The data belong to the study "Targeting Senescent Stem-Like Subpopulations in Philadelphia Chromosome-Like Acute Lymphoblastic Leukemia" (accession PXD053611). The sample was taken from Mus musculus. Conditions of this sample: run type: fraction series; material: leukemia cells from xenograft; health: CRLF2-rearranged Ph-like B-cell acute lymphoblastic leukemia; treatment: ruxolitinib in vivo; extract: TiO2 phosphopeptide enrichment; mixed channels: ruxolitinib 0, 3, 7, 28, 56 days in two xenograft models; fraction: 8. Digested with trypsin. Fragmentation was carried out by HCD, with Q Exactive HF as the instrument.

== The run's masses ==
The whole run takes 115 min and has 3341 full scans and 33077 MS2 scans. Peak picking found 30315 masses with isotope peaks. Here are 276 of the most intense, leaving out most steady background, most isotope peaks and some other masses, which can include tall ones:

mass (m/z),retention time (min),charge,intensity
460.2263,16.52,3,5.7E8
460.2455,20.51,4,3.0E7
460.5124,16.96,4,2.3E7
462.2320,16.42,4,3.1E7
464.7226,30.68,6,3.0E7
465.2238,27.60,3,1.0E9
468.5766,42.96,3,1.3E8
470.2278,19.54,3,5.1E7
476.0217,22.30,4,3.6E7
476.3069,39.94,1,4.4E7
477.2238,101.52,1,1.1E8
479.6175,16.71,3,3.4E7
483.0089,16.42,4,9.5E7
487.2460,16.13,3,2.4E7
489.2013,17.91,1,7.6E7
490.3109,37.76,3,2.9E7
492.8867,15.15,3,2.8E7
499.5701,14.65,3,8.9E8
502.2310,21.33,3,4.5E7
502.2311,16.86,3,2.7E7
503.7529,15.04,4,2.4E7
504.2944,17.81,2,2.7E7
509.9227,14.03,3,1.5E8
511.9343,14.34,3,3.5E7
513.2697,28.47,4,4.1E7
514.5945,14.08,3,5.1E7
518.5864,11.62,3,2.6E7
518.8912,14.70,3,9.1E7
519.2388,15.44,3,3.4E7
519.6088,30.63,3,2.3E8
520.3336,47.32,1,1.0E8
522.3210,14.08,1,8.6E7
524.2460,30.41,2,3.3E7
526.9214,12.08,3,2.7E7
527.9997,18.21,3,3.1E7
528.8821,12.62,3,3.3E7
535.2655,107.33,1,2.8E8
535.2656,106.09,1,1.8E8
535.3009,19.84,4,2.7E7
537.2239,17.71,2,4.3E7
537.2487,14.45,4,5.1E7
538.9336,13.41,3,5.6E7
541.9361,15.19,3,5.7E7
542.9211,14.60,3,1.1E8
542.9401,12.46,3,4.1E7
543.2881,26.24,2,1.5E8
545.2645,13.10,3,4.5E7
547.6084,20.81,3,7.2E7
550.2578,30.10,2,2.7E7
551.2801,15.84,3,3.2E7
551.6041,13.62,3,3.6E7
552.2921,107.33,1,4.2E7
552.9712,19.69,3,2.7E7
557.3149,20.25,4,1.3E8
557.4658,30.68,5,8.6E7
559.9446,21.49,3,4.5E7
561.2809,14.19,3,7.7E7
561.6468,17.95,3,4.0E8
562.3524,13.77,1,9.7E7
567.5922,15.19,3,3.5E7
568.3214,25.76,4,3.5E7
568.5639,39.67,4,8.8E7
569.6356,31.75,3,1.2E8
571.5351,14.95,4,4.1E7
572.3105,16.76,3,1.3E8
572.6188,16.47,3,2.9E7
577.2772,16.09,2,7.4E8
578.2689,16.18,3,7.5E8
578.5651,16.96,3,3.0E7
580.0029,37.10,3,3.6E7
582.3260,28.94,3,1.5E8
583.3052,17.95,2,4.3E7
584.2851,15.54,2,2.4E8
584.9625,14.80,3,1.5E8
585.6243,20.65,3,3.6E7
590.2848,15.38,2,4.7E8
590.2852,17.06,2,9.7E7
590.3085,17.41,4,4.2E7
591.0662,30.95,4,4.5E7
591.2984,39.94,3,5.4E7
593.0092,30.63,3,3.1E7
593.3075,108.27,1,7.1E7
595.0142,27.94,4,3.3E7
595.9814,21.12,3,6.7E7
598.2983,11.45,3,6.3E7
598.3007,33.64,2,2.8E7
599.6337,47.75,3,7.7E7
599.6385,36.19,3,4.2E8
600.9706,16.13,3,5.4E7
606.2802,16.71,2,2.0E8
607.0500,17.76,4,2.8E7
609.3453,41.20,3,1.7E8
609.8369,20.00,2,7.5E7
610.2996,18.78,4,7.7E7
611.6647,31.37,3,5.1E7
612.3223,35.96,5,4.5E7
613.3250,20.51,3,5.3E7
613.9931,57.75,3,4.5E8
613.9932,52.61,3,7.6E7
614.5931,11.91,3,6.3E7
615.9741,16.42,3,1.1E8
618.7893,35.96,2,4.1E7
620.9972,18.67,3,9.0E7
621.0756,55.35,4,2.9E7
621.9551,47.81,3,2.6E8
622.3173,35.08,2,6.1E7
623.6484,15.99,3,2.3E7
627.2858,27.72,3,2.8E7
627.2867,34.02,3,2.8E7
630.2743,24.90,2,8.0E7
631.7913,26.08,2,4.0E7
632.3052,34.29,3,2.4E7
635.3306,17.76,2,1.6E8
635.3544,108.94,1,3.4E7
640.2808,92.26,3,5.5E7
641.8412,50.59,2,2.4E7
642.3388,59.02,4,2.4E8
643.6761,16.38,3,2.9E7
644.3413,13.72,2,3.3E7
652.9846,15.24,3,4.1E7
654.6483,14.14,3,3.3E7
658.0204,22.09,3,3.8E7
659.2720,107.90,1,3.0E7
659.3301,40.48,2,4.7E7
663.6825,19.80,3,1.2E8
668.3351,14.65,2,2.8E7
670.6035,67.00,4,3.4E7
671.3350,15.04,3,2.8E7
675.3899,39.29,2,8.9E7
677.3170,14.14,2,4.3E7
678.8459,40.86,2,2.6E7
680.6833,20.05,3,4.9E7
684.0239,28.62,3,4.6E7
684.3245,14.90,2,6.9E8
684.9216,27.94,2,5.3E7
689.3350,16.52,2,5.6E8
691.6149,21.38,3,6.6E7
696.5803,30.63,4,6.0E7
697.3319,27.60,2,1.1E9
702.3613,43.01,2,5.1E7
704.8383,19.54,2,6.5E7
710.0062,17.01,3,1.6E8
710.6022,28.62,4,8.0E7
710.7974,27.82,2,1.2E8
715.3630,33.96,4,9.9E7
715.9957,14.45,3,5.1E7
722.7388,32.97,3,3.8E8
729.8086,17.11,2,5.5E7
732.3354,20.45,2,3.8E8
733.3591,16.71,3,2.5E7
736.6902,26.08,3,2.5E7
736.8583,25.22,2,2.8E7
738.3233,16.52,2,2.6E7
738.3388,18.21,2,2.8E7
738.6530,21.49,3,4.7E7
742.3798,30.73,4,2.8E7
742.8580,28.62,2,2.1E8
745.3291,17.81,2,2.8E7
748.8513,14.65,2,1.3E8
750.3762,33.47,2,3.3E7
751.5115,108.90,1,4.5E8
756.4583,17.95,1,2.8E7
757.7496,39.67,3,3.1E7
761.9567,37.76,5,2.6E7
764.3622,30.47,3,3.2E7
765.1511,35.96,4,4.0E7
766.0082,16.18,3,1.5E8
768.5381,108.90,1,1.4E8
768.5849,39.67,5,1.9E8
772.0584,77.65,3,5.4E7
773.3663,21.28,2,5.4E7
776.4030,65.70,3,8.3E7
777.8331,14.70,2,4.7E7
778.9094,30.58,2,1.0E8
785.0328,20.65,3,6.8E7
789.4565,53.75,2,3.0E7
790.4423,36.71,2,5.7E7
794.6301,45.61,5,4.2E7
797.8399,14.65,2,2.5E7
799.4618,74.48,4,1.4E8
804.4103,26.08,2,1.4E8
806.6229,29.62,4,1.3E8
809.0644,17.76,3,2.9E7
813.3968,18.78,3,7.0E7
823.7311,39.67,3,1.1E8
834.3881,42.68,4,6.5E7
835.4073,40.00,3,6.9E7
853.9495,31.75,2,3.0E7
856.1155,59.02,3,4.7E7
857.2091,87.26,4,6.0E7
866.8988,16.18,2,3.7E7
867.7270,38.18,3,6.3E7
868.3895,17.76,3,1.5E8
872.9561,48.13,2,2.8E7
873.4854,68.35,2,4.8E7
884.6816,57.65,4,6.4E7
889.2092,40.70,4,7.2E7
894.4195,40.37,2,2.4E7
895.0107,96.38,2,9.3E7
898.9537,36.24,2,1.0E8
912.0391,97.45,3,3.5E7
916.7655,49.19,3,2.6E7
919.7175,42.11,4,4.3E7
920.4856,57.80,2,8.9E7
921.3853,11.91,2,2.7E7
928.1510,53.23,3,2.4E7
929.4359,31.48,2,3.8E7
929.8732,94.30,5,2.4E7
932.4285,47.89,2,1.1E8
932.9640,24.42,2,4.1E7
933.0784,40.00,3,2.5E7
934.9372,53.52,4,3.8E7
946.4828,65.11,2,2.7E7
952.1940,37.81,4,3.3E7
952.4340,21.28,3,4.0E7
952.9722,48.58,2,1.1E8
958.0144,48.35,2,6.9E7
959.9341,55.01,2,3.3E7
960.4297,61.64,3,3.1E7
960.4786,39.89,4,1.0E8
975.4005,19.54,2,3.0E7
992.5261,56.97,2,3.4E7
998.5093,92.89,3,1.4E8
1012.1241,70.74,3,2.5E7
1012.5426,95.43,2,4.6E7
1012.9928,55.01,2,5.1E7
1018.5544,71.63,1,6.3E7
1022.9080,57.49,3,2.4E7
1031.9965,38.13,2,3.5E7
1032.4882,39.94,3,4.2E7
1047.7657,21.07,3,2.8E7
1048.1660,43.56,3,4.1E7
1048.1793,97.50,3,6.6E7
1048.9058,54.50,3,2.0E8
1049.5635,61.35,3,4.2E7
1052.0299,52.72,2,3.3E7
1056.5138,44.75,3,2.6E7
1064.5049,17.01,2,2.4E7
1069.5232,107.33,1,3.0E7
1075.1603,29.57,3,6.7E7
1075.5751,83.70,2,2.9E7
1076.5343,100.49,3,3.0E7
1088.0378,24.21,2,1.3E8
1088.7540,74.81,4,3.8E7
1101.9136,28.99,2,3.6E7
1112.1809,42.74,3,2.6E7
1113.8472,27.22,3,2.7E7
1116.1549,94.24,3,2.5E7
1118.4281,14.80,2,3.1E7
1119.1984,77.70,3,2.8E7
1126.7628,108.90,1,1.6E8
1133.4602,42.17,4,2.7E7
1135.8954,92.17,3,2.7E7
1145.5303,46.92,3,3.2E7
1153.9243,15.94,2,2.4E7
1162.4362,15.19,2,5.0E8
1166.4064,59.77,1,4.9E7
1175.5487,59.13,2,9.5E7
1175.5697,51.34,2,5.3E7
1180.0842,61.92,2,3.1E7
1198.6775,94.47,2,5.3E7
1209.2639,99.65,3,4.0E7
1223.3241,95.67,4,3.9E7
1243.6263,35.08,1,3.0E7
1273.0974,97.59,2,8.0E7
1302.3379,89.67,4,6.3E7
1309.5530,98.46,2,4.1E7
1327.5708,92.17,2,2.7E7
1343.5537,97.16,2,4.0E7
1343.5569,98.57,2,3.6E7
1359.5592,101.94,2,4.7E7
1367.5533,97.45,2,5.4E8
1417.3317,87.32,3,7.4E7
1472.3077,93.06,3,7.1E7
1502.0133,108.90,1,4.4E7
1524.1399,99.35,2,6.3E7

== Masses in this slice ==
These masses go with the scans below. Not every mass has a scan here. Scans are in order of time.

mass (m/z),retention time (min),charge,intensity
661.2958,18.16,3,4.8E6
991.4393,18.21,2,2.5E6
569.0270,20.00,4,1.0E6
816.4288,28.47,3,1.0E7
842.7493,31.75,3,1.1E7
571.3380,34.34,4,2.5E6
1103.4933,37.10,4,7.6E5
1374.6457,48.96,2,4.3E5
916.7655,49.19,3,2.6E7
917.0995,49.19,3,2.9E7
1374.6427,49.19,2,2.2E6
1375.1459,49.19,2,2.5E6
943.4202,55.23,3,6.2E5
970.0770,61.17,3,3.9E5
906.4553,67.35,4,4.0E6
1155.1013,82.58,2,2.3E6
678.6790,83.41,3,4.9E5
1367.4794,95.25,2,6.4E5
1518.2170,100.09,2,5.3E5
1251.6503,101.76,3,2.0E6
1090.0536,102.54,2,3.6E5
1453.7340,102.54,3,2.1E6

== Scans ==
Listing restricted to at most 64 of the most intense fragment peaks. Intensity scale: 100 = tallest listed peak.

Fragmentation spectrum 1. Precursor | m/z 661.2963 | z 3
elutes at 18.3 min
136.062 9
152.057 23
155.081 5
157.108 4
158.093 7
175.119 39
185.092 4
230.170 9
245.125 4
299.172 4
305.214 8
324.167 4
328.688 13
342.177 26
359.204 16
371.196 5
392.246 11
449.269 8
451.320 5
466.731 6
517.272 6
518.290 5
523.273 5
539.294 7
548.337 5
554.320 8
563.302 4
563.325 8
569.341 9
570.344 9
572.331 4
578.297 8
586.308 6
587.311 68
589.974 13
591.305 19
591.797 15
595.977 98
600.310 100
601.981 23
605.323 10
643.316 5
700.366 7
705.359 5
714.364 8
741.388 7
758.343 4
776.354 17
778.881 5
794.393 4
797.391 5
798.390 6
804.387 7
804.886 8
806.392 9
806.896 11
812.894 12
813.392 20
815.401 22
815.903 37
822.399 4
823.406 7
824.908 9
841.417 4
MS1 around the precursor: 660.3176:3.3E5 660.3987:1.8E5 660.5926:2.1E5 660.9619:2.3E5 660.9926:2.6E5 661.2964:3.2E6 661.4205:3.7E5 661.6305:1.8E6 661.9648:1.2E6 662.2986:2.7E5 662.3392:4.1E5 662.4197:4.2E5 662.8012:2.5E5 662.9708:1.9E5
Possible identities: {"(+304.21)-SGS(+79.97)S(+79.97)PGLRDGSGTPSR": 0.85, "(+304.21)-SGSS(+79.97)PGLRDGS(+79.97)GTPSR": 0.05}
Interpreted peaks for the first candidate:
ion	m/z
y12^2+	600.310
y1	175.119
y3-17	342.177
y12-18^2+	591.305
y8	776.354
y3	359.204
y12-17^2+	591.797
b1	392.246
b2	449.269
tag ion	305.214
y1-17	158.093
internal-PGLRD	539.294
y9^2+	466.731
y5	517.272
b3-98	518.290
y7-18	643.316
y10^2+	523.273
y2-17	245.125
y8-18	758.343
y1-18	157.108

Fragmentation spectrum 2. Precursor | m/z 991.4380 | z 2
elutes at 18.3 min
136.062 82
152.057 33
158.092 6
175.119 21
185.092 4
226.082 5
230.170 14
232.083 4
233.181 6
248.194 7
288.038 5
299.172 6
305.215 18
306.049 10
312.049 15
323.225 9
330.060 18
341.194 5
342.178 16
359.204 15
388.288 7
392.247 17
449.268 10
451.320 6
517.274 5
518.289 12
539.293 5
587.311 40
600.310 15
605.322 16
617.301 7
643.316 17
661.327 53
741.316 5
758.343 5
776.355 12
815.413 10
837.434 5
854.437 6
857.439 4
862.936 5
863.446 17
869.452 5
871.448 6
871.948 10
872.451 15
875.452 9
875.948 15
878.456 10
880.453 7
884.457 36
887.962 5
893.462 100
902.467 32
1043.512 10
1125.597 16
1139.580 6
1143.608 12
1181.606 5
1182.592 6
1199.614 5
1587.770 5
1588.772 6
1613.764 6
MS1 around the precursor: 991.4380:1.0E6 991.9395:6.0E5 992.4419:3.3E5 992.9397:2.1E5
Same neutral mass as scan 1, in a different charge state and at about the same time. Recurring here: that scan's b1, b2, y1, y3, y5, y8 and y12^2+.
Possible identities: {"(+304.21)-SGS(+79.97)S(+79.97)PGLRDGSGTPSR": 0.95}
Interpreted peaks:
ion	m/z
y7	661.327
y1	175.119
tag ion	305.215
y7-18	643.316
b1	392.247
y3-17	342.178
y3	359.204
y12^2+	600.310
b3-98	518.289
y8	776.355
b2	449.268
y12-17	1182.592
y1-17	158.092
y12	1199.614
y8-18	758.343
y12-18	1181.606
internal-PGLRD	539.293
y5	517.274
y3-18	341.194

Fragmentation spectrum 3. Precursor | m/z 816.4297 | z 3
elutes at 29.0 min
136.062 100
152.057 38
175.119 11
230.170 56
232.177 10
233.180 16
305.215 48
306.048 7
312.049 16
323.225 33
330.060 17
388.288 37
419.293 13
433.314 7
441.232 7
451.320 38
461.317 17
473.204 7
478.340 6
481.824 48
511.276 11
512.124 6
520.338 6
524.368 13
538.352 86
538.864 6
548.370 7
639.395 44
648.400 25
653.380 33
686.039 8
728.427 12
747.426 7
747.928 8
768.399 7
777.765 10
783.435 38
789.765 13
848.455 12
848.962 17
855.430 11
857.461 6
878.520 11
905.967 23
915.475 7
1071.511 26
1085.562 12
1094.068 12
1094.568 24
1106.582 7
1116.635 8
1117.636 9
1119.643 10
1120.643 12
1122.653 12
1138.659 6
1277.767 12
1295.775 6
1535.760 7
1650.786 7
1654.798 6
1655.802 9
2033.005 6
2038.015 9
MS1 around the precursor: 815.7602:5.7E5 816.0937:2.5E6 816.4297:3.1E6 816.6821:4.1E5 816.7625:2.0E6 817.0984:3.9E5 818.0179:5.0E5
Possible identities: {"(+304.21)-RK(+304.21)S(+79.97)LSDSESDDSK(+304.21) at M+1": 0.65}
Interpreted peaks:
ion	m/z
y2	538.352
tag ion	305.215
b3-98^2+	481.824
b6-98^2+	639.395
y1	451.320
prec-98^3+	783.435
y3	653.380
y7	1071.511
b11-98^2+	905.967
b1	461.317
b10-98^2+ 13C	848.962
b10-98^2+	848.455
b6-98	1277.767
y5	855.430
b8-98^2+ 13C	747.928
y4	768.399
b8-98^2+	747.426
a1	433.314
y2-18	520.338

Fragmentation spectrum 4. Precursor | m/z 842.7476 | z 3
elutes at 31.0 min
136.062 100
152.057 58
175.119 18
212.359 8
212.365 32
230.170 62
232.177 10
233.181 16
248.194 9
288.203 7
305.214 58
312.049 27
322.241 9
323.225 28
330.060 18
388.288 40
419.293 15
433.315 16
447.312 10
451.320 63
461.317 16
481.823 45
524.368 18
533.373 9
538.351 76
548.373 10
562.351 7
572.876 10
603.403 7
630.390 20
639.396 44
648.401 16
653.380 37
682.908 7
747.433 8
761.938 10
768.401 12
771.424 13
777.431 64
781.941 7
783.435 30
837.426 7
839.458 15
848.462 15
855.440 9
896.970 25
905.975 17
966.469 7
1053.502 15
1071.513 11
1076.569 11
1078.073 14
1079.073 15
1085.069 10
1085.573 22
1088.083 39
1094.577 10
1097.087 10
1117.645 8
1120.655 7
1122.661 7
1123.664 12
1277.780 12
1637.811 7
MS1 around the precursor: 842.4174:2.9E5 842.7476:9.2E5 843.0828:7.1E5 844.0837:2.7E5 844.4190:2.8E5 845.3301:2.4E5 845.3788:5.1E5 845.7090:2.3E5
Possible identities: {"(+304.21)-RK(+304.21)S(+79.97)LSDSES(+79.97)DDSK(+304.21)": 0.90}
Interpreted peaks:
ion	m/z
y2	538.351
y1	451.320
tag ion	305.214
b3-98^2+	481.823
b6-98^2+	639.396
y3	653.380
b1	461.317
y7-98	1053.502
b6-98	1277.780
y4	768.401
b2^2+	447.312
b8-98^2+	747.433
y6-98	966.469
y5-98	837.426
b7-98^2+	682.908

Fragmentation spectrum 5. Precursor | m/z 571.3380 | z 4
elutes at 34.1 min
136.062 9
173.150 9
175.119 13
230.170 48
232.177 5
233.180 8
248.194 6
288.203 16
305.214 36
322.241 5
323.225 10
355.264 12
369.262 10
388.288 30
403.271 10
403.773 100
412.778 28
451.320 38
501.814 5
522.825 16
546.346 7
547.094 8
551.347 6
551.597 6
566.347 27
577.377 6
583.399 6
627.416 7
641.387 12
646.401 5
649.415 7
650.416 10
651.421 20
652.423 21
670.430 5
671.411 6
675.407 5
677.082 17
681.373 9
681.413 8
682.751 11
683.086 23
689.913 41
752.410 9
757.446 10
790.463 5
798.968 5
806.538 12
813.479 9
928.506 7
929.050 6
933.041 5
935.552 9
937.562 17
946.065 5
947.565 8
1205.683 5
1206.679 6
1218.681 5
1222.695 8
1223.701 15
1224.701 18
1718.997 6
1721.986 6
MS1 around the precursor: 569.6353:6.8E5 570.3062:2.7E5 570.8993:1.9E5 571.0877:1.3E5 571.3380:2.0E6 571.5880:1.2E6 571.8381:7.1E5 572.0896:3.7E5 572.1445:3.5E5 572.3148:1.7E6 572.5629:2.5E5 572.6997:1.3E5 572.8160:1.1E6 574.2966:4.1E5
Possible identities: {"(+304.21)-K(+304.21)S(+79.97)PPK(+304.21)ADDK(+304.21)": 0.99}
Interpreted peaks:
ion	m/z
b2-98^2+	403.773
y7^2+	689.913
y1	451.320
tag ion	305.214
y2	566.347
y6^2+	641.387
b2-98	806.538
b5-17^2+	757.446
b1^2+	369.262
y4	752.410
internal-PPK(+304.21)AD	813.479
y3	681.373
internal-PPK(+304.21)ADD	928.506
internal-PPK(+304.21)	627.416

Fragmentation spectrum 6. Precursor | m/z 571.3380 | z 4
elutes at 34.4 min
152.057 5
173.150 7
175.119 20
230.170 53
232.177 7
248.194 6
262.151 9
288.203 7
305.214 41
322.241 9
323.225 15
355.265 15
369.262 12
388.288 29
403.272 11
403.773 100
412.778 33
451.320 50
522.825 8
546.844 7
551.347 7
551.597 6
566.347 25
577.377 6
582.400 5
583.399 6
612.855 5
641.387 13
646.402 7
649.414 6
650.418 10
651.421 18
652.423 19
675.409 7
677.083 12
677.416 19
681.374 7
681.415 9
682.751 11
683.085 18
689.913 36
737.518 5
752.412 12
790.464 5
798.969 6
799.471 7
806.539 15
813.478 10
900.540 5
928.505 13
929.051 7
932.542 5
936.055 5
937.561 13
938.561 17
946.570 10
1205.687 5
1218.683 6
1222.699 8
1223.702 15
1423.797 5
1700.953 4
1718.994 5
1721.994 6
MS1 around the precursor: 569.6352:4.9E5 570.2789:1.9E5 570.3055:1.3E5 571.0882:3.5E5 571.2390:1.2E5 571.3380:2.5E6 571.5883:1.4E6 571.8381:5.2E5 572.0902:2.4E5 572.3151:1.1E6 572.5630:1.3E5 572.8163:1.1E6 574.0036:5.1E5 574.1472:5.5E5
Same precursor as scan 5 and at about the same time. Shared peaks include that scan's b1^2+, y1, y2, y3, y4, y6^2+ and y7^2+.
Possible identities: {"(+304.21)-K(+304.21)S(+79.97)PPK(+304.21)ADDK(+304.21)": 0.99}
Interpreted peaks:
ion	m/z
b2-98^2+	403.773
y1	451.320
tag ion	305.214
y7^2+	689.913
y2	566.347
b2-98	806.539
internal-PPK(+304.21)ADD	928.505
y6^2+	641.387
b1^2+	369.262
y4	752.412
internal-PPK(+304.21)AD	813.478
y3	681.374
prec-98^4+	546.844
b1	737.518

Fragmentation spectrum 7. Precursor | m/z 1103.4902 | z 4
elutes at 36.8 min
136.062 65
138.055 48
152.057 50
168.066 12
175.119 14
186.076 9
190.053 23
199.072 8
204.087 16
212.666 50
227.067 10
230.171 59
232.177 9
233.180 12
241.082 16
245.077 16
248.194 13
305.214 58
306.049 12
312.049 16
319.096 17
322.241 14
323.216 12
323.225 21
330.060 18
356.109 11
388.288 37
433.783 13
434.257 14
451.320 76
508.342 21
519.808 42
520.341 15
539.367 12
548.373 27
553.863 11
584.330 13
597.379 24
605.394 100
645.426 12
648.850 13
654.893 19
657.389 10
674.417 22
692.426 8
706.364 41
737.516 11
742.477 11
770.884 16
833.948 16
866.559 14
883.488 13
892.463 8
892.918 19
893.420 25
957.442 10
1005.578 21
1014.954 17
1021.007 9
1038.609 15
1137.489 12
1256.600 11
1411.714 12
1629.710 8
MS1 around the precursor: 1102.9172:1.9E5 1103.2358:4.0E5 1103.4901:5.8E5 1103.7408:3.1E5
Possible identities: {"(+304.21)-K(+304.21)EGDEEDEEDEDEDEEDENDDSK(+304.21)S(+79.97)PGK(+304.21) at M+1": 0.80, "(+304.21)-K(+304.21)EGDEEDEEDEDEDEEDENDDS(+79.97)K(+304.21)SPGK(+304.21) at M+1": 0.15}
Interpreted peaks for the first candidate:
ion	m/z
y3	605.394
y1	451.320
tag ion	305.214
b4^2+	519.808
b7^2+	706.364
b10^2+ 13C	893.420
y6-98^2+	597.379
y4-98	674.417
y2	508.342
y7-98^2+	654.893
b10^2+	892.918
b12^2+	1014.954
y10-98^2+	833.948
b8^2+	770.884
b4	1038.609
b2	866.559
b5^2+	584.330
b2^2+	433.783
b6^2+	648.850
b7	1411.714
y5-98^2+	553.863
b1	737.516
b11^2+	957.442

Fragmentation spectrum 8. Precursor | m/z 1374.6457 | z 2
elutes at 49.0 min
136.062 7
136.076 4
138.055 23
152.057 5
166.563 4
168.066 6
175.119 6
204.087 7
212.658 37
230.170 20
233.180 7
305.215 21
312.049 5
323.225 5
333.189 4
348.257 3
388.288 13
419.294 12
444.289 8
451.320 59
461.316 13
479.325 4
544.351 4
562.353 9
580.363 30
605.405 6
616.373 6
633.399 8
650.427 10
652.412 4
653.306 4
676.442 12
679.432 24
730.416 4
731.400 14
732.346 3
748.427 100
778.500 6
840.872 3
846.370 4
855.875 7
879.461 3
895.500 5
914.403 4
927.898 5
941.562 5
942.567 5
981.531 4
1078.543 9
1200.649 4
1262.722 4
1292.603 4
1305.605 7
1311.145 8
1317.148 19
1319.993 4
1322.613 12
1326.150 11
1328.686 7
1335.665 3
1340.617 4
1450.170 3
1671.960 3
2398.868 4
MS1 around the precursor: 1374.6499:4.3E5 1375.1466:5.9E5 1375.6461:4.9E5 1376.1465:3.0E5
Possible identities: {"(+304.21)-RTADSS(+79.97)SSEDEEEYVVEK(+304.21)": 0.30, "(+304.21)-RTADSSSS(+79.97)EDEEEYVVEK(+304.21)": 0.30, "(+304.21)-RTADSSS(+79.97)SEDEEEYVVEK(+304.21)": 0.20, "(+304.21)-RTADS(+79.97)SSSEDEEEYVVEK(+304.21)": 0.20}
Interpreted peaks for the first candidate:
ion	m/z
b4	748.427
y1	451.320
y2	580.363
y3	679.432
tag ion	305.215
b4-17	731.400
b1	461.316
b10-98	1322.613
y2-18	562.353
b8-98	1078.543
b3	633.399
y8	1328.686
y4	778.500
a3	605.405
b3-17	616.373
y5 13C	942.567
y5	941.562
Y immonium	136.076
b2-18	544.351
b4-18	730.416

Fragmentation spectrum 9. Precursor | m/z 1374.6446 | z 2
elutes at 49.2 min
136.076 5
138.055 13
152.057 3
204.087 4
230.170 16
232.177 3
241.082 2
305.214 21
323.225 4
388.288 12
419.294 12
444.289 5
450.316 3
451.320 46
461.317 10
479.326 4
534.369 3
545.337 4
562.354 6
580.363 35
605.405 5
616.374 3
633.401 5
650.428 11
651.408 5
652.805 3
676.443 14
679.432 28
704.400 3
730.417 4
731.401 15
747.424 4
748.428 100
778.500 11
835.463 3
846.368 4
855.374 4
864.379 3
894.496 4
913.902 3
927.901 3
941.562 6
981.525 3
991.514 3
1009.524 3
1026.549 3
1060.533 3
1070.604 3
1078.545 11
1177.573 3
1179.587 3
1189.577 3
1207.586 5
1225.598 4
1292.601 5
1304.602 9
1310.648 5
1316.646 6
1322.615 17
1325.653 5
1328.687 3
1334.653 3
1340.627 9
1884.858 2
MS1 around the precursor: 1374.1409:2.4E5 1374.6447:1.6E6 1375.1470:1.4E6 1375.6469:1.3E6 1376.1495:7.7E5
Possible identities: {"(+304.21)-RTADSSSS(+79.97)EDEEEYVVEK(+304.21)": 0.85, "(+304.21)-RTADSS(+79.97)SSEDEEEYVVEK(+304.21)": 0.05, "(+304.21)-RTADSSS(+79.97)SEDEEEYVVEK(+304.21)": 0.05}
Interpreted peaks for the first candidate:
ion	m/z
b4	748.428
y1	451.320
y2	580.363
y3	679.432
tag ion	305.214
b10-98	1322.615
b4-17	731.401
b8-98	1078.545
y4	778.500
b1	461.317
y5	941.562
y2-18	562.354
b3	633.401
prec-98^2+	1325.653
a3	605.405
b9-98	1207.586
Y immonium	136.076
b2-17	545.337
b4-18	730.417
b13-98^2+	855.374
y6	1070.604
a2	534.369
a7	981.525
b7-18	991.514
y8	1328.687
y12^2+	913.902
b3-17	616.374
b7	1009.524
b5	835.463

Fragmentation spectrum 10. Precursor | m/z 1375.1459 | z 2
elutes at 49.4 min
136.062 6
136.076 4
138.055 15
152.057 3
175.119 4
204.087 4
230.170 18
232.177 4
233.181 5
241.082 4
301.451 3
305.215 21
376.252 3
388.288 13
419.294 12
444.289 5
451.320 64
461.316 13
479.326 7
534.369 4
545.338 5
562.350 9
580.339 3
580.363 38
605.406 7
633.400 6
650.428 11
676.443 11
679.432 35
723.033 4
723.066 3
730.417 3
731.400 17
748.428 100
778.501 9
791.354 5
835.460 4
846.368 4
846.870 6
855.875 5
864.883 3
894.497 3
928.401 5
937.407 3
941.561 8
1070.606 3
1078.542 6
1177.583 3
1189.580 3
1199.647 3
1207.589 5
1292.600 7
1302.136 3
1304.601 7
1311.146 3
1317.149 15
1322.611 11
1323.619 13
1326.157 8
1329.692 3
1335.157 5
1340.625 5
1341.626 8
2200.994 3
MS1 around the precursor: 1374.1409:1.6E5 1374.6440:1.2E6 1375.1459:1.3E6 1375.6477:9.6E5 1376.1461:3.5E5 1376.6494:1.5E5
Possible identities: {"(+304.21)-RTADSS(+79.97)SSEDEEEYVVEK(+304.21) at M+1": 0.40, "(+304.21)-RTADSSSS(+79.97)EDEEEYVVEK(+304.21) at M+1": 0.30, "(+304.21)-RTADSSS(+79.97)SEDEEEYVVEK(+304.21) at M+1": 0.25}
Interpreted peaks for the first candidate:
ion	m/z
b4	748.428
y1	451.320
y2	580.363
y3	679.432
tag ion	305.215
b4-17	731.400
b1	461.316
b10-98 13C	1323.619
b10-98	1322.611
y2-18	562.350
y4	778.501
y5	941.561
a3	605.406
b3	633.400
b8-98	1078.542
b9-98	1207.589
b2-17	545.338
Y immonium	136.076
b5	835.460
a2	534.369
y6	1070.606
y7	1199.647
b4-18	730.417

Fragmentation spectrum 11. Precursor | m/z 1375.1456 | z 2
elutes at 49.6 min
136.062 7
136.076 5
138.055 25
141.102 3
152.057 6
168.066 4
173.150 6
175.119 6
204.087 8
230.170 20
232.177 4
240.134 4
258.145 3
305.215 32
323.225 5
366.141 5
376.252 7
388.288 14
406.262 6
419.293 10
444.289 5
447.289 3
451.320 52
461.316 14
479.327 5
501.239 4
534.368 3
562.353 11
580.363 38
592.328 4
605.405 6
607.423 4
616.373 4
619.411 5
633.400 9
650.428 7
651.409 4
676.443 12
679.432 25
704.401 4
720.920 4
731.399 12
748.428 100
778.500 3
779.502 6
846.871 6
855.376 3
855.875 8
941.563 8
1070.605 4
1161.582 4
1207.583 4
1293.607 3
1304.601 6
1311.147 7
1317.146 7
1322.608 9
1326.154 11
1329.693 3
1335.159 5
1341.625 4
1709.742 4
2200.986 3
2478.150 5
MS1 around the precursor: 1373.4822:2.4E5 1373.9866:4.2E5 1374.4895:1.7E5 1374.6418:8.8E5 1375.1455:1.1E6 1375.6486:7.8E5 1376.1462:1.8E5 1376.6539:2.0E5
Possible identities: {"(+304.21)-RTADSS(+79.97)SSEDEEEYVVEK(+304.21) at M+1": 0.30, "(+304.21)-RTADSSS(+79.97)SEDEEEYVVEK(+304.21) at M+1": 0.25, "(+304.21)-RTADSSSS(+79.97)EDEEEYVVEK(+304.21) at M+1": 0.25, "(+304.21)-RTADS(+79.97)SSSEDEEEYVVEK(+304.21) at M+1": 0.20}
Interpreted peaks for the first candidate:
ion	m/z
b4	748.428
y1	451.320
y2	580.363
tag ion	305.215
y3	679.432
b1	461.316
b4-17	731.399
y2-18	562.353
b3	633.400
b10-98	1322.608
y5	941.563
b13-98^2+ 13C	855.875
y4 13C	779.502
a3	605.405
Y immonium	136.076
b3-17	616.373
b13-98	1709.742
y6	1070.605
b9-98	1207.583
b13-98^2+	855.376
a2	534.368
y4	778.500

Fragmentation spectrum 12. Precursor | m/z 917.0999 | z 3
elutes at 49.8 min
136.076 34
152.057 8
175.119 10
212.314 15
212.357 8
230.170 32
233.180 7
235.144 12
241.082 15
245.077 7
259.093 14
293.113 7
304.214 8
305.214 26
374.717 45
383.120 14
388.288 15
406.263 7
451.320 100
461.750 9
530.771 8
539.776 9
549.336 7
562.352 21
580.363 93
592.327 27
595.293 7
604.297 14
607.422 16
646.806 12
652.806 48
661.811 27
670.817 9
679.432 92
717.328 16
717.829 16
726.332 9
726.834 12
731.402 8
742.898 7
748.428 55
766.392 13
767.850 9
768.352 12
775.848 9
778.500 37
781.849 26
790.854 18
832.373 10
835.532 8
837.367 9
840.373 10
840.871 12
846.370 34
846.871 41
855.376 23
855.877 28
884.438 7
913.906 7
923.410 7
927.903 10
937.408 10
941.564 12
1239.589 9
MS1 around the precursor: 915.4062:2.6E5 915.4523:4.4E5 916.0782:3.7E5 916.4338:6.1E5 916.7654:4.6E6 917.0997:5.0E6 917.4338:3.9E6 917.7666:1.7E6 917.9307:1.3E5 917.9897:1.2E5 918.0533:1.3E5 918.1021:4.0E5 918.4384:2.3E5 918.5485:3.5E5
Possible identities: {"(+304.21)-RTADSSSS(+79.97)EDEEEYVVEK(+304.21) at M+1": 0.55, "(+304.21)-RTADSSS(+79.97)SEDEEEYVVEK(+304.21) at M+1": 0.40}
Interpreted peaks for the first candidate:
ion	m/z
y1	451.320
y2	580.363
y3	679.432
b4	748.428
b4^2+	374.717
y4	778.500
Y immonium	136.076
b13-98^2+ 13C	855.877
b10-98^2+	661.811
tag ion	305.214
b13-98^2+	855.376
y2-18	562.352
b12-98^2+	790.854
internal-EE-18	241.082
b9-98^2+	604.297
internal-EE	259.093
b11-98^2+ 13C	726.834
y5	941.564
b11-98^2+	726.332
b8-98^2+	539.776
b6^2+	461.750
b4-17	731.402
y12^2+	913.906
internal-EY	293.113
internal-ED	245.077

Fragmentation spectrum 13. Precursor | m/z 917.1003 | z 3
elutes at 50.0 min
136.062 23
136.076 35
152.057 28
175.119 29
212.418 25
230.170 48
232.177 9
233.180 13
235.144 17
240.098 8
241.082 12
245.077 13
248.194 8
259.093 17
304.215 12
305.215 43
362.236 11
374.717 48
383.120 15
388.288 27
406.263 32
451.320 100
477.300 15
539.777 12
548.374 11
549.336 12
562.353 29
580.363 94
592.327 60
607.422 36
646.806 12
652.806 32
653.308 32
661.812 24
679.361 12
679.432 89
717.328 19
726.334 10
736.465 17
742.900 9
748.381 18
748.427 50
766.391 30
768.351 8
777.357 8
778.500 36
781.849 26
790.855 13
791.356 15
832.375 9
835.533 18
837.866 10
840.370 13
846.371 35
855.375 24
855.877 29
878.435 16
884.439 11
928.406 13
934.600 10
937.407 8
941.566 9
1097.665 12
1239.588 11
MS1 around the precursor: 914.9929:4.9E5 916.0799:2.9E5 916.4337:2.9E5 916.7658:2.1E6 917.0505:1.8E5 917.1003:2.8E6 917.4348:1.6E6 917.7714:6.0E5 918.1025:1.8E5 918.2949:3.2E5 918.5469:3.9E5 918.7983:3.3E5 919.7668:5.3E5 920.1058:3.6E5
Possible identities: {"(+304.21)-RTADSSSS(+79.97)EDEEEYVVEK(+304.21) at M+1": 0.40, "(+304.21)-RTADSSS(+79.97)SEDEEEYVVEK(+304.21) at M+1": 0.30, "(+304.21)-RTADSS(+79.97)SSEDEEEYVVEK(+304.21) at M+1": 0.20, "(+304.21)-RTADS(+79.97)SSSEDEEEYVVEK(+304.21) at M+1": 0.05}
Interpreted peaks for the first candidate:
ion	m/z
y1	451.320
y2	580.363
y3	679.432
b4	748.427
b4^2+	374.717
tag ion	305.215
y4	778.500
Y immonium	136.076
b13-98^2+ 13C	855.877
y2-18	562.353
b10-98^2+	661.812
b13-98^2+	855.375
b12-98^2+ 13C	791.356
b12-98^2+	790.855
b8-98^2+	539.777
b11-98^2+	726.334
y5	941.566

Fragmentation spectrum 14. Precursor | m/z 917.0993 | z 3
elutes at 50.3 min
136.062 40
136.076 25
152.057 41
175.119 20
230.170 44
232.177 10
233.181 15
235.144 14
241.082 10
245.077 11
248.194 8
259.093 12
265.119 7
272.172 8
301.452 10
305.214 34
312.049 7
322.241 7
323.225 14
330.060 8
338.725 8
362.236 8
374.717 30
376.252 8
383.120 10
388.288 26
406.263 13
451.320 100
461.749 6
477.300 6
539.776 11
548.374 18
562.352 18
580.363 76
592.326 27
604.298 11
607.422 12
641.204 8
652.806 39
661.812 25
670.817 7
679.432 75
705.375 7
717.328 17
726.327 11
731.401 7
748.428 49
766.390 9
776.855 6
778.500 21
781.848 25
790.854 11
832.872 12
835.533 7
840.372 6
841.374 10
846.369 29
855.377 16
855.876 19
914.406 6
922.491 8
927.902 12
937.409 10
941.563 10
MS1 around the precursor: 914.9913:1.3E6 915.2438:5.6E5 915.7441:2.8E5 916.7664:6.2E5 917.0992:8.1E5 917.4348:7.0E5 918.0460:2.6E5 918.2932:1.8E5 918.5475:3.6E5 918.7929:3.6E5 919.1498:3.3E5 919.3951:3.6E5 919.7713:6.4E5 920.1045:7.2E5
Possible identities: {"(+304.21)-RTADSSSS(+79.97)EDEEEYVVEK(+304.21) at M+1": 0.55, "(+304.21)-RTADSSS(+79.97)SEDEEEYVVEK(+304.21) at M+1": 0.45}
Interpreted peaks for the first candidate:
ion	m/z
y1	451.320
y2	580.363
y3	679.432
b4	748.428
tag ion	305.214
b4^2+	374.717
Y immonium	136.076
b10-98^2+	661.812
y4	778.500
b13-98^2+ 13C	855.876
y2-18	562.352
b13-98^2+	855.377
internal-EE	259.093
b11-98^2+	726.327
internal-ED	245.077
b8-98^2+	539.776
b9-98^2+	604.298
b12-98^2+	790.854
internal-EE-18	241.082
y5	941.563
b6	922.491
b4-17	731.401
b6^2+	461.749

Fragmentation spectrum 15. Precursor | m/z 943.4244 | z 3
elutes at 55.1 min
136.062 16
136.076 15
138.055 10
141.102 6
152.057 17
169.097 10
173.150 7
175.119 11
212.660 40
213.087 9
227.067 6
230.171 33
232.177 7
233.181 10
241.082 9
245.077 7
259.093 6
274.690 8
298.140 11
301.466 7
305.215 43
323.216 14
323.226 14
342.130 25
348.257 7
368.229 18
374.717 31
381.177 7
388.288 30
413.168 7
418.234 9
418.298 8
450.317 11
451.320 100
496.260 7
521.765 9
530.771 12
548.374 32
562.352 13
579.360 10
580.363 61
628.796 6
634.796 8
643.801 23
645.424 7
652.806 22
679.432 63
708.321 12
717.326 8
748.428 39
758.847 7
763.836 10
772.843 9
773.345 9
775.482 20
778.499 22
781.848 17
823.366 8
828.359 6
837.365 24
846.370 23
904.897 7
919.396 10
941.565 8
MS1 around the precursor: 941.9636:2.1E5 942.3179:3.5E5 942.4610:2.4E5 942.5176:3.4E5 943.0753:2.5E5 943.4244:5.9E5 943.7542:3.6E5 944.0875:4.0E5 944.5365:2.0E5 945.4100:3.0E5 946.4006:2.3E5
Compared with scan 9, this peptide measures about 79.98 Da heavier. Recurring here: that scan's b4, y1, y2, y3, y4 and y5.
Possible identities: {"(+304.21)-RTADSSS(+79.97)S(+79.97)EDEEEYVVEK(+304.21)": 0.60, "(+304.21)-RTADSS(+79.97)SS(+79.97)EDEEEYVVEK(+304.21)": 0.25}
Interpreted peaks for the first candidate:
ion	m/z
y1	451.320
y3	679.432
y2	580.363
tag ion	305.215
b4	748.428
b4^2+	374.717
y4	778.499
Y immonium	136.076
y2-18	562.352
b5^2+	418.234
y5	941.565
b7-98^2+	496.260
y12-98^2+	904.897

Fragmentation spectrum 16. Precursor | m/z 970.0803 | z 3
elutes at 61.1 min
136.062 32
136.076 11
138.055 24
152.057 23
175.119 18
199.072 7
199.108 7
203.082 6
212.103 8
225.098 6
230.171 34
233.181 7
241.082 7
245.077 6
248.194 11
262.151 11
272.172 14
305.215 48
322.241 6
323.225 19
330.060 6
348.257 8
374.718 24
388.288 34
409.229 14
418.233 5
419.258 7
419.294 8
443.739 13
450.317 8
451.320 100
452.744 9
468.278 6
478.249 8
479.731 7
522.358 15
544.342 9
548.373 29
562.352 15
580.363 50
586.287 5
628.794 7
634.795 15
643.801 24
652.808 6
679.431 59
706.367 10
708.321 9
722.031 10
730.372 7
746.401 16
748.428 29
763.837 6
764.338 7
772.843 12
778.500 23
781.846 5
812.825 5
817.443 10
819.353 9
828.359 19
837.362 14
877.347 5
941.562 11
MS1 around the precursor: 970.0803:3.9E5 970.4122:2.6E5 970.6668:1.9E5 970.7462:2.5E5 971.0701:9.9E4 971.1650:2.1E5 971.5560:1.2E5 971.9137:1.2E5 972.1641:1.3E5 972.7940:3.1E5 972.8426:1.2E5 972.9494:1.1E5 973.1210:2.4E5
Relative to scan 9, the neutral mass is about 159.94 Da heavier. Recurring here: scan 9's b4, y1, y2, y3, y4 and y5.
Possible identities: {"(+304.21)-RTADS(+79.97)SS(+79.97)S(+79.97)EDEEEYVVEK(+304.21)": 0.55, "(+304.21)-RTADSS(+79.97)S(+79.97)S(+79.97)EDEEEYVVEK(+304.21)": 0.20, "(+304.21)-RTADS(+79.97)S(+79.97)S(+79.97)SEDEEEYVVEK(+304.21)": 0.10, "(+304.21)-RTADS(+79.97)S(+79.97)SS(+79.97)EDEEEYVVEK(+304.21)": 0.10}
Interpreted peaks for the first candidate:
ion	m/z
y1	451.320
y3	679.431
y2	580.363
tag ion	305.215
b4	748.428
b4^2+	374.718
y4	778.500
y2-18	562.352
b5-98^2+	409.229
Y immonium	136.076
y5	941.562
b5-98	817.443
b6-98^2+	452.744

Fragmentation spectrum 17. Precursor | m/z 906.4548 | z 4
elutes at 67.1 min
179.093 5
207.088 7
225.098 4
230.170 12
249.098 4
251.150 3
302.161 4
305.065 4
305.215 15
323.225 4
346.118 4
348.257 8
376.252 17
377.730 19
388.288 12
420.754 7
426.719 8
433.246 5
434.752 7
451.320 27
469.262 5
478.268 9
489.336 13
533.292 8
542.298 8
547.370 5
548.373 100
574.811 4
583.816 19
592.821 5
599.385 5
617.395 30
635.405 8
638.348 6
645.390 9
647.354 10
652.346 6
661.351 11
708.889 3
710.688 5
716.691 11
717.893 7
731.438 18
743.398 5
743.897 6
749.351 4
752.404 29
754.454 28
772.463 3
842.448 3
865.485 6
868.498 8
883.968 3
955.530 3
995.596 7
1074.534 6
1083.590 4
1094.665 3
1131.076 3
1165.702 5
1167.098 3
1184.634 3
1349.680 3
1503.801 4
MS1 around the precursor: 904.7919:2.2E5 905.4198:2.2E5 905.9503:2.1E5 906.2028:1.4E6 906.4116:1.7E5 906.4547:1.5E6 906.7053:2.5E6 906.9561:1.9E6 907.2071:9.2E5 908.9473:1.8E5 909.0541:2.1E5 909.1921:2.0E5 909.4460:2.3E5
Possible identities: {"(+304.21)-AIQNHSQTHLS(+79.97)PTTC(+57.02)QGIAVLQHS(+79.97)PK(+304.21) at M+1": 0.95}
Interpreted peaks:
ion	m/z
y2	548.373
b3	617.395
b11-98^2+	752.404
y4-98	754.454
y1	451.320
y4-98^2+	377.730
b8-18^2+	583.816
b4	731.438
b1	376.252
tag ion	305.215
b2	489.336
b9^2+	661.351
b6^2+	478.268
b7^2+	542.298
b7-18^2+	533.292
y4^2+	426.719
b5	868.498
a1	348.257
b10^2+	717.893
b5^2+	434.752
internal-HS-18	207.088
y6-98	995.596
b17-98^2+	1074.534
b9-18^2+	652.346
b3-18	599.385
b8^2+	592.821
y8-98	1165.702
b6-18^2+	469.262
internal-HS	225.098
b7	1083.590
b17^3+	749.351
internal-HS(+79.97)	305.065
b11-98	1503.801
internal-C(+57.02)QG	346.118
y7-98	1094.665
b6	955.530
b8	1184.634
internal-HL	251.150
b18-98^2+	1131.076
b10-18^2+	708.889

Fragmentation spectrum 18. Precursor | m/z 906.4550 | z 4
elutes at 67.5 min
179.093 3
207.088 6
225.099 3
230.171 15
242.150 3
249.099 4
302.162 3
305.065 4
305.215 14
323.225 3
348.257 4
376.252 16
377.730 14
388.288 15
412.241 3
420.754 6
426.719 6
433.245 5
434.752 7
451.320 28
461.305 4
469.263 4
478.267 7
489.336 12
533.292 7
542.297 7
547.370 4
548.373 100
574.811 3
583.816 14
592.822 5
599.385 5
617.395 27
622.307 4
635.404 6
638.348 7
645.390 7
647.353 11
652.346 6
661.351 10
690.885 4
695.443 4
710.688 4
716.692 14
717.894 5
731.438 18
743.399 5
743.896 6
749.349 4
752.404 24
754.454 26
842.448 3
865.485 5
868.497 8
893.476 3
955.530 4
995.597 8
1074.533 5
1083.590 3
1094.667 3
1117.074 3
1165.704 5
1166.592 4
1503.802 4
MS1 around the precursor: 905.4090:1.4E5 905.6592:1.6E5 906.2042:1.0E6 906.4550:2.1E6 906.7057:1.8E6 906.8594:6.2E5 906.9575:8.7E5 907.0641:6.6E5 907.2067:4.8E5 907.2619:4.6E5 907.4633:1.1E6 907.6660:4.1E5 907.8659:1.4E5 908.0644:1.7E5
Possible identities: {"(+304.21)-AIQNHSQTHLS(+79.97)PTTC(+57.02)QGIAVLQHS(+79.97)PK(+304.21) at M+1": 0.95}
Interpreted peaks:
ion	m/z
y2	548.373
y1	451.320
b3	617.395
y4-98	754.454
b11-98^2+	752.404
b4	731.438
b1	376.252
y4-98^2+	377.730
tag ion	305.215
b8-18^2+	583.816
b2	489.336
b9^2+	661.351
b5	868.497
y6-98	995.597
b6^2+	478.267
b7^2+	542.297
b5^2+	434.752
b7-18^2+	533.292
internal-HS-18	207.088
y4^2+	426.719
b9-18^2+	652.346
b10^2+	717.894
b3-18	599.385
b8^2+	592.822
y8-98	1165.704
b17-98^2+	1074.533
b6-18^2+	469.263
b17^3+	749.349
b6	955.530
internal-HS(+79.97)	305.065
b11-98	1503.802
a1	348.257
b19-98^2+	1166.592
internal-HS	225.099
internal-IQ	242.150
b7	1083.590
y7-98	1094.667

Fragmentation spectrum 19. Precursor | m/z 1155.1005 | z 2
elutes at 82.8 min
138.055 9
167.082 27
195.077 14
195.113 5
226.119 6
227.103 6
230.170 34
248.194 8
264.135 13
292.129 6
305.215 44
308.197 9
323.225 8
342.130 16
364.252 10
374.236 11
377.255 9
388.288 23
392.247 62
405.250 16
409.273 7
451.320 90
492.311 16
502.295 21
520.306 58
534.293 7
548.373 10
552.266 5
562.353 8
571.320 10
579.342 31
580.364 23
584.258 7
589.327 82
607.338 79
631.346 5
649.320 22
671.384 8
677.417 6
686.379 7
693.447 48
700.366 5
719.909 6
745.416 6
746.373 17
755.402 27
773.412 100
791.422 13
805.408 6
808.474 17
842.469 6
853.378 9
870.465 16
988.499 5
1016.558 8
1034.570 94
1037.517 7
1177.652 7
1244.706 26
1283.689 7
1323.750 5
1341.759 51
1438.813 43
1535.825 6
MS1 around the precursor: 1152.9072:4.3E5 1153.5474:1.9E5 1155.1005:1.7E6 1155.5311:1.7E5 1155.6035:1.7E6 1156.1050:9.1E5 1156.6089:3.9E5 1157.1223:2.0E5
Possible identities: {"(+304.21)-SQS(+79.97)PSPPPLPEDLEK(+304.21)": 0.50, "(+304.21)-SQSPS(+79.97)PPPLPEDLEK(+304.21)": 0.45}
Interpreted peaks for the first candidate:
ion	m/z
b5-98	773.412
y6	1034.570
y1	451.320
b3-98	589.327
b1	392.247
b2	520.306
y9	1341.759
y3	693.447
tag ion	305.215
y10	1438.813
y8	1244.706
y2	580.364
internal-PPLPED	649.320
b2-18	502.295
y4	808.474
a2	492.311
b6-98	870.465
internal-PPPL	405.250
internal-PED	342.130
a1	364.252
internal-PPL	308.197
b5-18	853.378
y6-18	1016.558
y9^2+	671.384
y2-18	562.353
b9-98	1177.652
b4-98	686.379
internal-PEDLE	584.258
internal-PPLPE	534.293
internal-PE	227.103
y10^2+	719.909
internal-PPPLPE	631.346
internal-PLPED	552.266
internal-PP	195.113
y9-18	1323.750

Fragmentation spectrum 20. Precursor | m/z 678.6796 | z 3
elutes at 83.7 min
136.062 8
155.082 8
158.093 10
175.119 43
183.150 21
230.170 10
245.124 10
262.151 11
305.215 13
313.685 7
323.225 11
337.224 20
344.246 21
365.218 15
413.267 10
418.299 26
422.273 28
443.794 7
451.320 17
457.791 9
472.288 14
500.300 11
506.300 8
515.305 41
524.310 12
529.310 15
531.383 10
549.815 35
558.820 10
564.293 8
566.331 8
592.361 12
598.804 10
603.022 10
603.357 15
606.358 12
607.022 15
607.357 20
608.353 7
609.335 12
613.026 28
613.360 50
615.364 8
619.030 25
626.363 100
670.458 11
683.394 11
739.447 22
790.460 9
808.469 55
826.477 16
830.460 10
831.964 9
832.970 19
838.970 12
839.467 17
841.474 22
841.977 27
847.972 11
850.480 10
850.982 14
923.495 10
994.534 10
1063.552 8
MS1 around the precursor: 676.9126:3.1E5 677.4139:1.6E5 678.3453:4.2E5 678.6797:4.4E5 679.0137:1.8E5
Possible identities: {"(+304.21)-LLRSS(+79.97)ADS(+79.97)LPGPISR at M+1": 0.65, "(+304.21)-LLRS(+79.97)SADS(+79.97)LPGPISR at M+1": 0.30}
Interpreted peaks for the first candidate:
ion	m/z
y6	626.363
y8-98	808.469
y1	175.119
b7-98^2+	515.305
b5-98^2+	422.273
b1	418.299
y7	739.447
b3^2+	344.246
internal-LPGP	365.218
y5	529.310
y4	472.288
tag ion	305.215
y6-17	609.335
y2	262.151
b3-17	670.458
b2	531.383
b6-18	994.534
b8-98^2+	598.804
y1-17	158.093
y2-17	245.124
b6-98^2+	457.791
internal-PG	155.082
b7^2+	564.293
y6^2+	313.685
y6-18	608.353

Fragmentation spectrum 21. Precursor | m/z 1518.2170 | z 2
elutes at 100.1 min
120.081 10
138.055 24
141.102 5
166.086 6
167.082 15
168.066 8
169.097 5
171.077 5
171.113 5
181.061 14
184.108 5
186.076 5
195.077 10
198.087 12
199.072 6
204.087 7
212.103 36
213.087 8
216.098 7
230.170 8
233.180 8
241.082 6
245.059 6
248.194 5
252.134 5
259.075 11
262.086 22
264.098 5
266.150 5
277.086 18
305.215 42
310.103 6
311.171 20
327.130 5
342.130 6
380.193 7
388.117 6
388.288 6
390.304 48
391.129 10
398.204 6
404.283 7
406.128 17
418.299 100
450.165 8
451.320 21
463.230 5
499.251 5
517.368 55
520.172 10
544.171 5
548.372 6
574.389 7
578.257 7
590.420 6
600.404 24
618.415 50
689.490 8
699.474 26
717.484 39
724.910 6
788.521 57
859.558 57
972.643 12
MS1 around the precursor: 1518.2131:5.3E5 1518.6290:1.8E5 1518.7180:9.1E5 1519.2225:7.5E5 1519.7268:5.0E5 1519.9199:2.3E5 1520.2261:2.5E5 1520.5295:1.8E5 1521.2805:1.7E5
Possible identities: {"(+304.21)-IVTVAAISQDSNPAT(+79.97)PNVSTNM(+15.99)EEF": 0.65, "(+304.21)-IVTVAAISQDS(+79.97)NPATPNVSTNM(+15.99)EEF": 0.10, "(+304.21)-IVTVAAIS(+79.97)QDSNPATPNVSTNM(+15.99)EEF": 0.05, "(+304.21)-IVTVAAISQDSNPATPNVS(+79.97)TNM(+15.99)EEF": 0.05}
Interpreted peaks for the first candidate:
ion	m/z
b1	418.299
b5	788.521
b6	859.558
b2	517.368
b3	618.415
a1	390.304
tag ion	305.215
b4	717.484
internal-NP	212.103
b4-18	699.474
b3-18	600.404
internal-NM(+15.99)	262.086
internal-PNV	311.171
internal-M(+15.99)E	277.086
internal-M(+15.99)EE	406.128
internal-SQ-18	198.087
b7	972.643
internal-M(+15.99)E-18	259.075
F immonium	120.081
internal-NM(+15.99)EE	520.172
internal-NM(+15.99)E	391.129
a4	689.490
internal-STNM(+15.99)	450.165
internal-SQ	216.098
a3	590.420
y1	166.086
internal-PNVS	398.204
internal-M(+15.99)EE-18	388.117
internal-PA-28	141.102
internal-PA	169.097
internal-NP-28	184.108
internal-PNVST	499.251
internal-VA	171.113

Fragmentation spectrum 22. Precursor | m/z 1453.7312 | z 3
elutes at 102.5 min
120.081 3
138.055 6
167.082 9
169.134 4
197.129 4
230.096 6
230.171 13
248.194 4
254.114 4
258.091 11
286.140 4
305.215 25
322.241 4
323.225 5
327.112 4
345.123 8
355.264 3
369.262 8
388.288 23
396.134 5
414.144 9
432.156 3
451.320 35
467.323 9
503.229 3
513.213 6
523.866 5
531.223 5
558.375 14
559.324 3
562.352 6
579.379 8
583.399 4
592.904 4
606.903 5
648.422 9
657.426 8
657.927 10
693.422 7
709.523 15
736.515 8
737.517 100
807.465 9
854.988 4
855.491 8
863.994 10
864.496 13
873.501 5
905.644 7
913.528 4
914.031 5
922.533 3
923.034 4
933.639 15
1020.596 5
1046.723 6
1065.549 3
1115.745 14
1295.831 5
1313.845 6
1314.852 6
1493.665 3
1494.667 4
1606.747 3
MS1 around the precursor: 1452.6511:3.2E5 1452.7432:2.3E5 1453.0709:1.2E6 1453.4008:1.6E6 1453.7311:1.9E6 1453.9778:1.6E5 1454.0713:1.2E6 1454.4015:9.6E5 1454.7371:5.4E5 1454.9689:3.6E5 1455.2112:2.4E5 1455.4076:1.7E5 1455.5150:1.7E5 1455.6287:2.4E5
Possible identities: {"(+304.21)-K(+304.21)PVLS(+79.97)PTPC(+57.02)SSVITIGDLVLDS(+79.97)DEEENNQK(+304.21) at M+2": 0.85}
Interpreted peaks:
ion	m/z
b1	737.517
y1	451.320
tag ion	305.215
b3	933.639
a1	709.523
b5-98^2+	558.375
b5-98	1115.745
internal-PC(+57.02)	258.091
b7-98^2+ 13C	657.927
y4	807.465
b3^2+	467.323
internal-PC(+57.02)S	345.123
b7-98^2+	657.426
y2	579.379
b1^2+	369.262
a3	905.644
y3	693.422
b4	1046.723
b7-98 13C	1314.852
y2-17	562.352
internal-PC(+57.02)-28	230.096
b7-98	1313.845
internal-PC(+57.02)SSV	531.223
b6-98^2+	606.903
b4^2+	523.866
y10-98 13C	1494.667
internal-PV	197.129
b12-98^2+ 13C	923.034
internal-IGD	286.140
internal-PC(+57.02)S-18	327.112
internal-PV-28	169.134
y6	1065.549
b12-98^2+	922.533
y11-98	1606.747
internal-PC(+57.02)SS	432.156
y10-98	1493.665

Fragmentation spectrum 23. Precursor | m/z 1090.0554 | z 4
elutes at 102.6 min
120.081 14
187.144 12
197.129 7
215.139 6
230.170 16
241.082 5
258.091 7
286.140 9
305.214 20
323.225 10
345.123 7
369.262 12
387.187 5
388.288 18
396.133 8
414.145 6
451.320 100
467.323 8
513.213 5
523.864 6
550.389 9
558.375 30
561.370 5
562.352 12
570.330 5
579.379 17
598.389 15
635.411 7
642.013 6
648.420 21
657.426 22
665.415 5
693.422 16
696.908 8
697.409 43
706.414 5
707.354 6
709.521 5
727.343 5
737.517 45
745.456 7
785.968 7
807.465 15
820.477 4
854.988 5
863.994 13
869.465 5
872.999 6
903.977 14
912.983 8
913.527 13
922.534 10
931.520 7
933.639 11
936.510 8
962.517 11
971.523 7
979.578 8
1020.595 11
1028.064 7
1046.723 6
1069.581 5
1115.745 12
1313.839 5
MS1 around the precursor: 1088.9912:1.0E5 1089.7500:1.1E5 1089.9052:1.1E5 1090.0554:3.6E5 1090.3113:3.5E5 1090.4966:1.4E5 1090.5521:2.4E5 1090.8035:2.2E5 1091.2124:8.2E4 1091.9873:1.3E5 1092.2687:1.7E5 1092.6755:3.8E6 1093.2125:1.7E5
Possible identities: {"(+304.21)-K(+304.21)PVLS(+79.97)PTPC(+57.02)SSVIT(+79.97)IGDLVLDSDEEENNQK(+304.21)": 0.40, "(+304.21)-K(+304.21)PVLS(+79.97)PTPC(+57.02)S(+79.97)SVITIGDLVLDSDEEENNQK(+304.21)": 0.30, "(+304.21)-K(+304.21)PVLS(+79.97)PTPC(+57.02)SSVITIGDLVLDS(+79.97)DEEENNQK(+304.21)": 0.20, "(+304.21)-K(+304.21)PVLS(+79.97)PTPC(+57.02)SS(+79.97)VITIGDLVLDSDEEENNQK(+304.21)": 0.05}
Interpreted peaks for the first candidate:
ion	m/z
y1	451.320
b1	737.517
b7-18^2+	697.409
b5-98^2+	558.375
b7-98^2+	657.426
tag ion	305.214
y2	579.379
y3	693.422
y4	807.465
y2-17	562.352
b1^2+	369.262
b5-98	1115.745
b12-18^2+	962.517
b3	933.639
b12-98^2+	922.534
internal-IGD	286.140
b3^2+	467.323
y5	936.510
b11-18^2+	912.983
b9-98^2+	785.968
internal-PV	197.129
b12^2+	971.523
internal-PC(+57.02)	258.091
b13^2+	1028.064
internal-PC(+57.02)S	345.123
b11-98^2+	872.999
b4^2+	523.864
b4	1046.723
y2-18	561.370
b7^2+	706.414
b14-98^2+	1069.581
b7-98	1313.839
a1	709.521
b10-18^2+	869.465

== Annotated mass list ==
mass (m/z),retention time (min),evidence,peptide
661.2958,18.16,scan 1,(+304.21)-SGS(+79.97)S(+79.97)PGLRDGSGTPSR (site uncertain)
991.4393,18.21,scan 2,(+304.21)-SGS(+79.97)S(+79.97)PGLRDGSGTPSR
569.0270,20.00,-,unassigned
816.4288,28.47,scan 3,(+304.21)-RK(+304.21)S(+79.97)LSDSESDDSK(+304.21) at M+1 (uncertain)
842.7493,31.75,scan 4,(+304.21)-RK(+304.21)S(+79.97)LSDSES(+79.97)DDSK(+304.21)
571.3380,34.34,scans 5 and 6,(+304.21)-K(+304.21)S(+79.97)PPK(+304.21)ADDK(+304.21)
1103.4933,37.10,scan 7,(+304.21)-K(+304.21)EGDEEDEEDEDEDEEDENDDSK(+304.21)S(+79.97)PGK(+304.21) at M+1 (site uncertain)
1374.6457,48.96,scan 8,(+304.21)-RTADSS(+79.97)SSEDEEEYVVEK(+304.21) (site uncertain)
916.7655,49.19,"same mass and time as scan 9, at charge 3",(+304.21)-RTADSSSS(+79.97)EDEEEYVVEK(+304.21) (site uncertain)
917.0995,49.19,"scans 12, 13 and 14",(+304.21)-RTADSSSS(+79.97)EDEEEYVVEK(+304.21) at M+1 (site uncertain)
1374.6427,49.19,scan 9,(+304.21)-RTADSSSS(+79.97)EDEEEYVVEK(+304.21) (site uncertain)
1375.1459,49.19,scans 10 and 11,(+304.21)-RTADSS(+79.97)SSEDEEEYVVEK(+304.21) at M+1 (site uncertain)
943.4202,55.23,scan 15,(+304.21)-RTADSSS(+79.97)S(+79.97)EDEEEYVVEK(+304.21) (site uncertain)
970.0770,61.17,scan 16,(+304.21)-RTADS(+79.97)SS(+79.97)S(+79.97)EDEEEYVVEK(+304.21) (site uncertain)
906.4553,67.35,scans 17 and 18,(+304.21)-AIQNHSQTHLS(+79.97)PTTC(+57.02)QGIAVLQHS(+79.97)PK(+304.21) at M+1
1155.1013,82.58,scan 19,(+304.21)-SQS(+79.97)PSPPPLPEDLEK(+304.21) (site uncertain)
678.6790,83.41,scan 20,(+304.21)-LLRSS(+79.97)ADS(+79.97)LPGPISR at M+1 (site uncertain)
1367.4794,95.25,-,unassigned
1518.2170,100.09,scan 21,(+304.21)-IVTVAAISQDSNPAT(+79.97)PNVSTNM(+15.99)EEF (site uncertain)
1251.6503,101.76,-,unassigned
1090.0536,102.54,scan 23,(+304.21)-K(+304.21)PVLS(+79.97)PTPC(+57.02)SSVIT(+79.97)IGDLVLDSDEEENNQK(+304.21) (site uncertain)
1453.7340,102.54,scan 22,(+304.21)-K(+304.21)PVLS(+79.97)PTPC(+57.02)SSVITIGDLVLDS(+79.97)DEEENNQK(+304.21) at M+2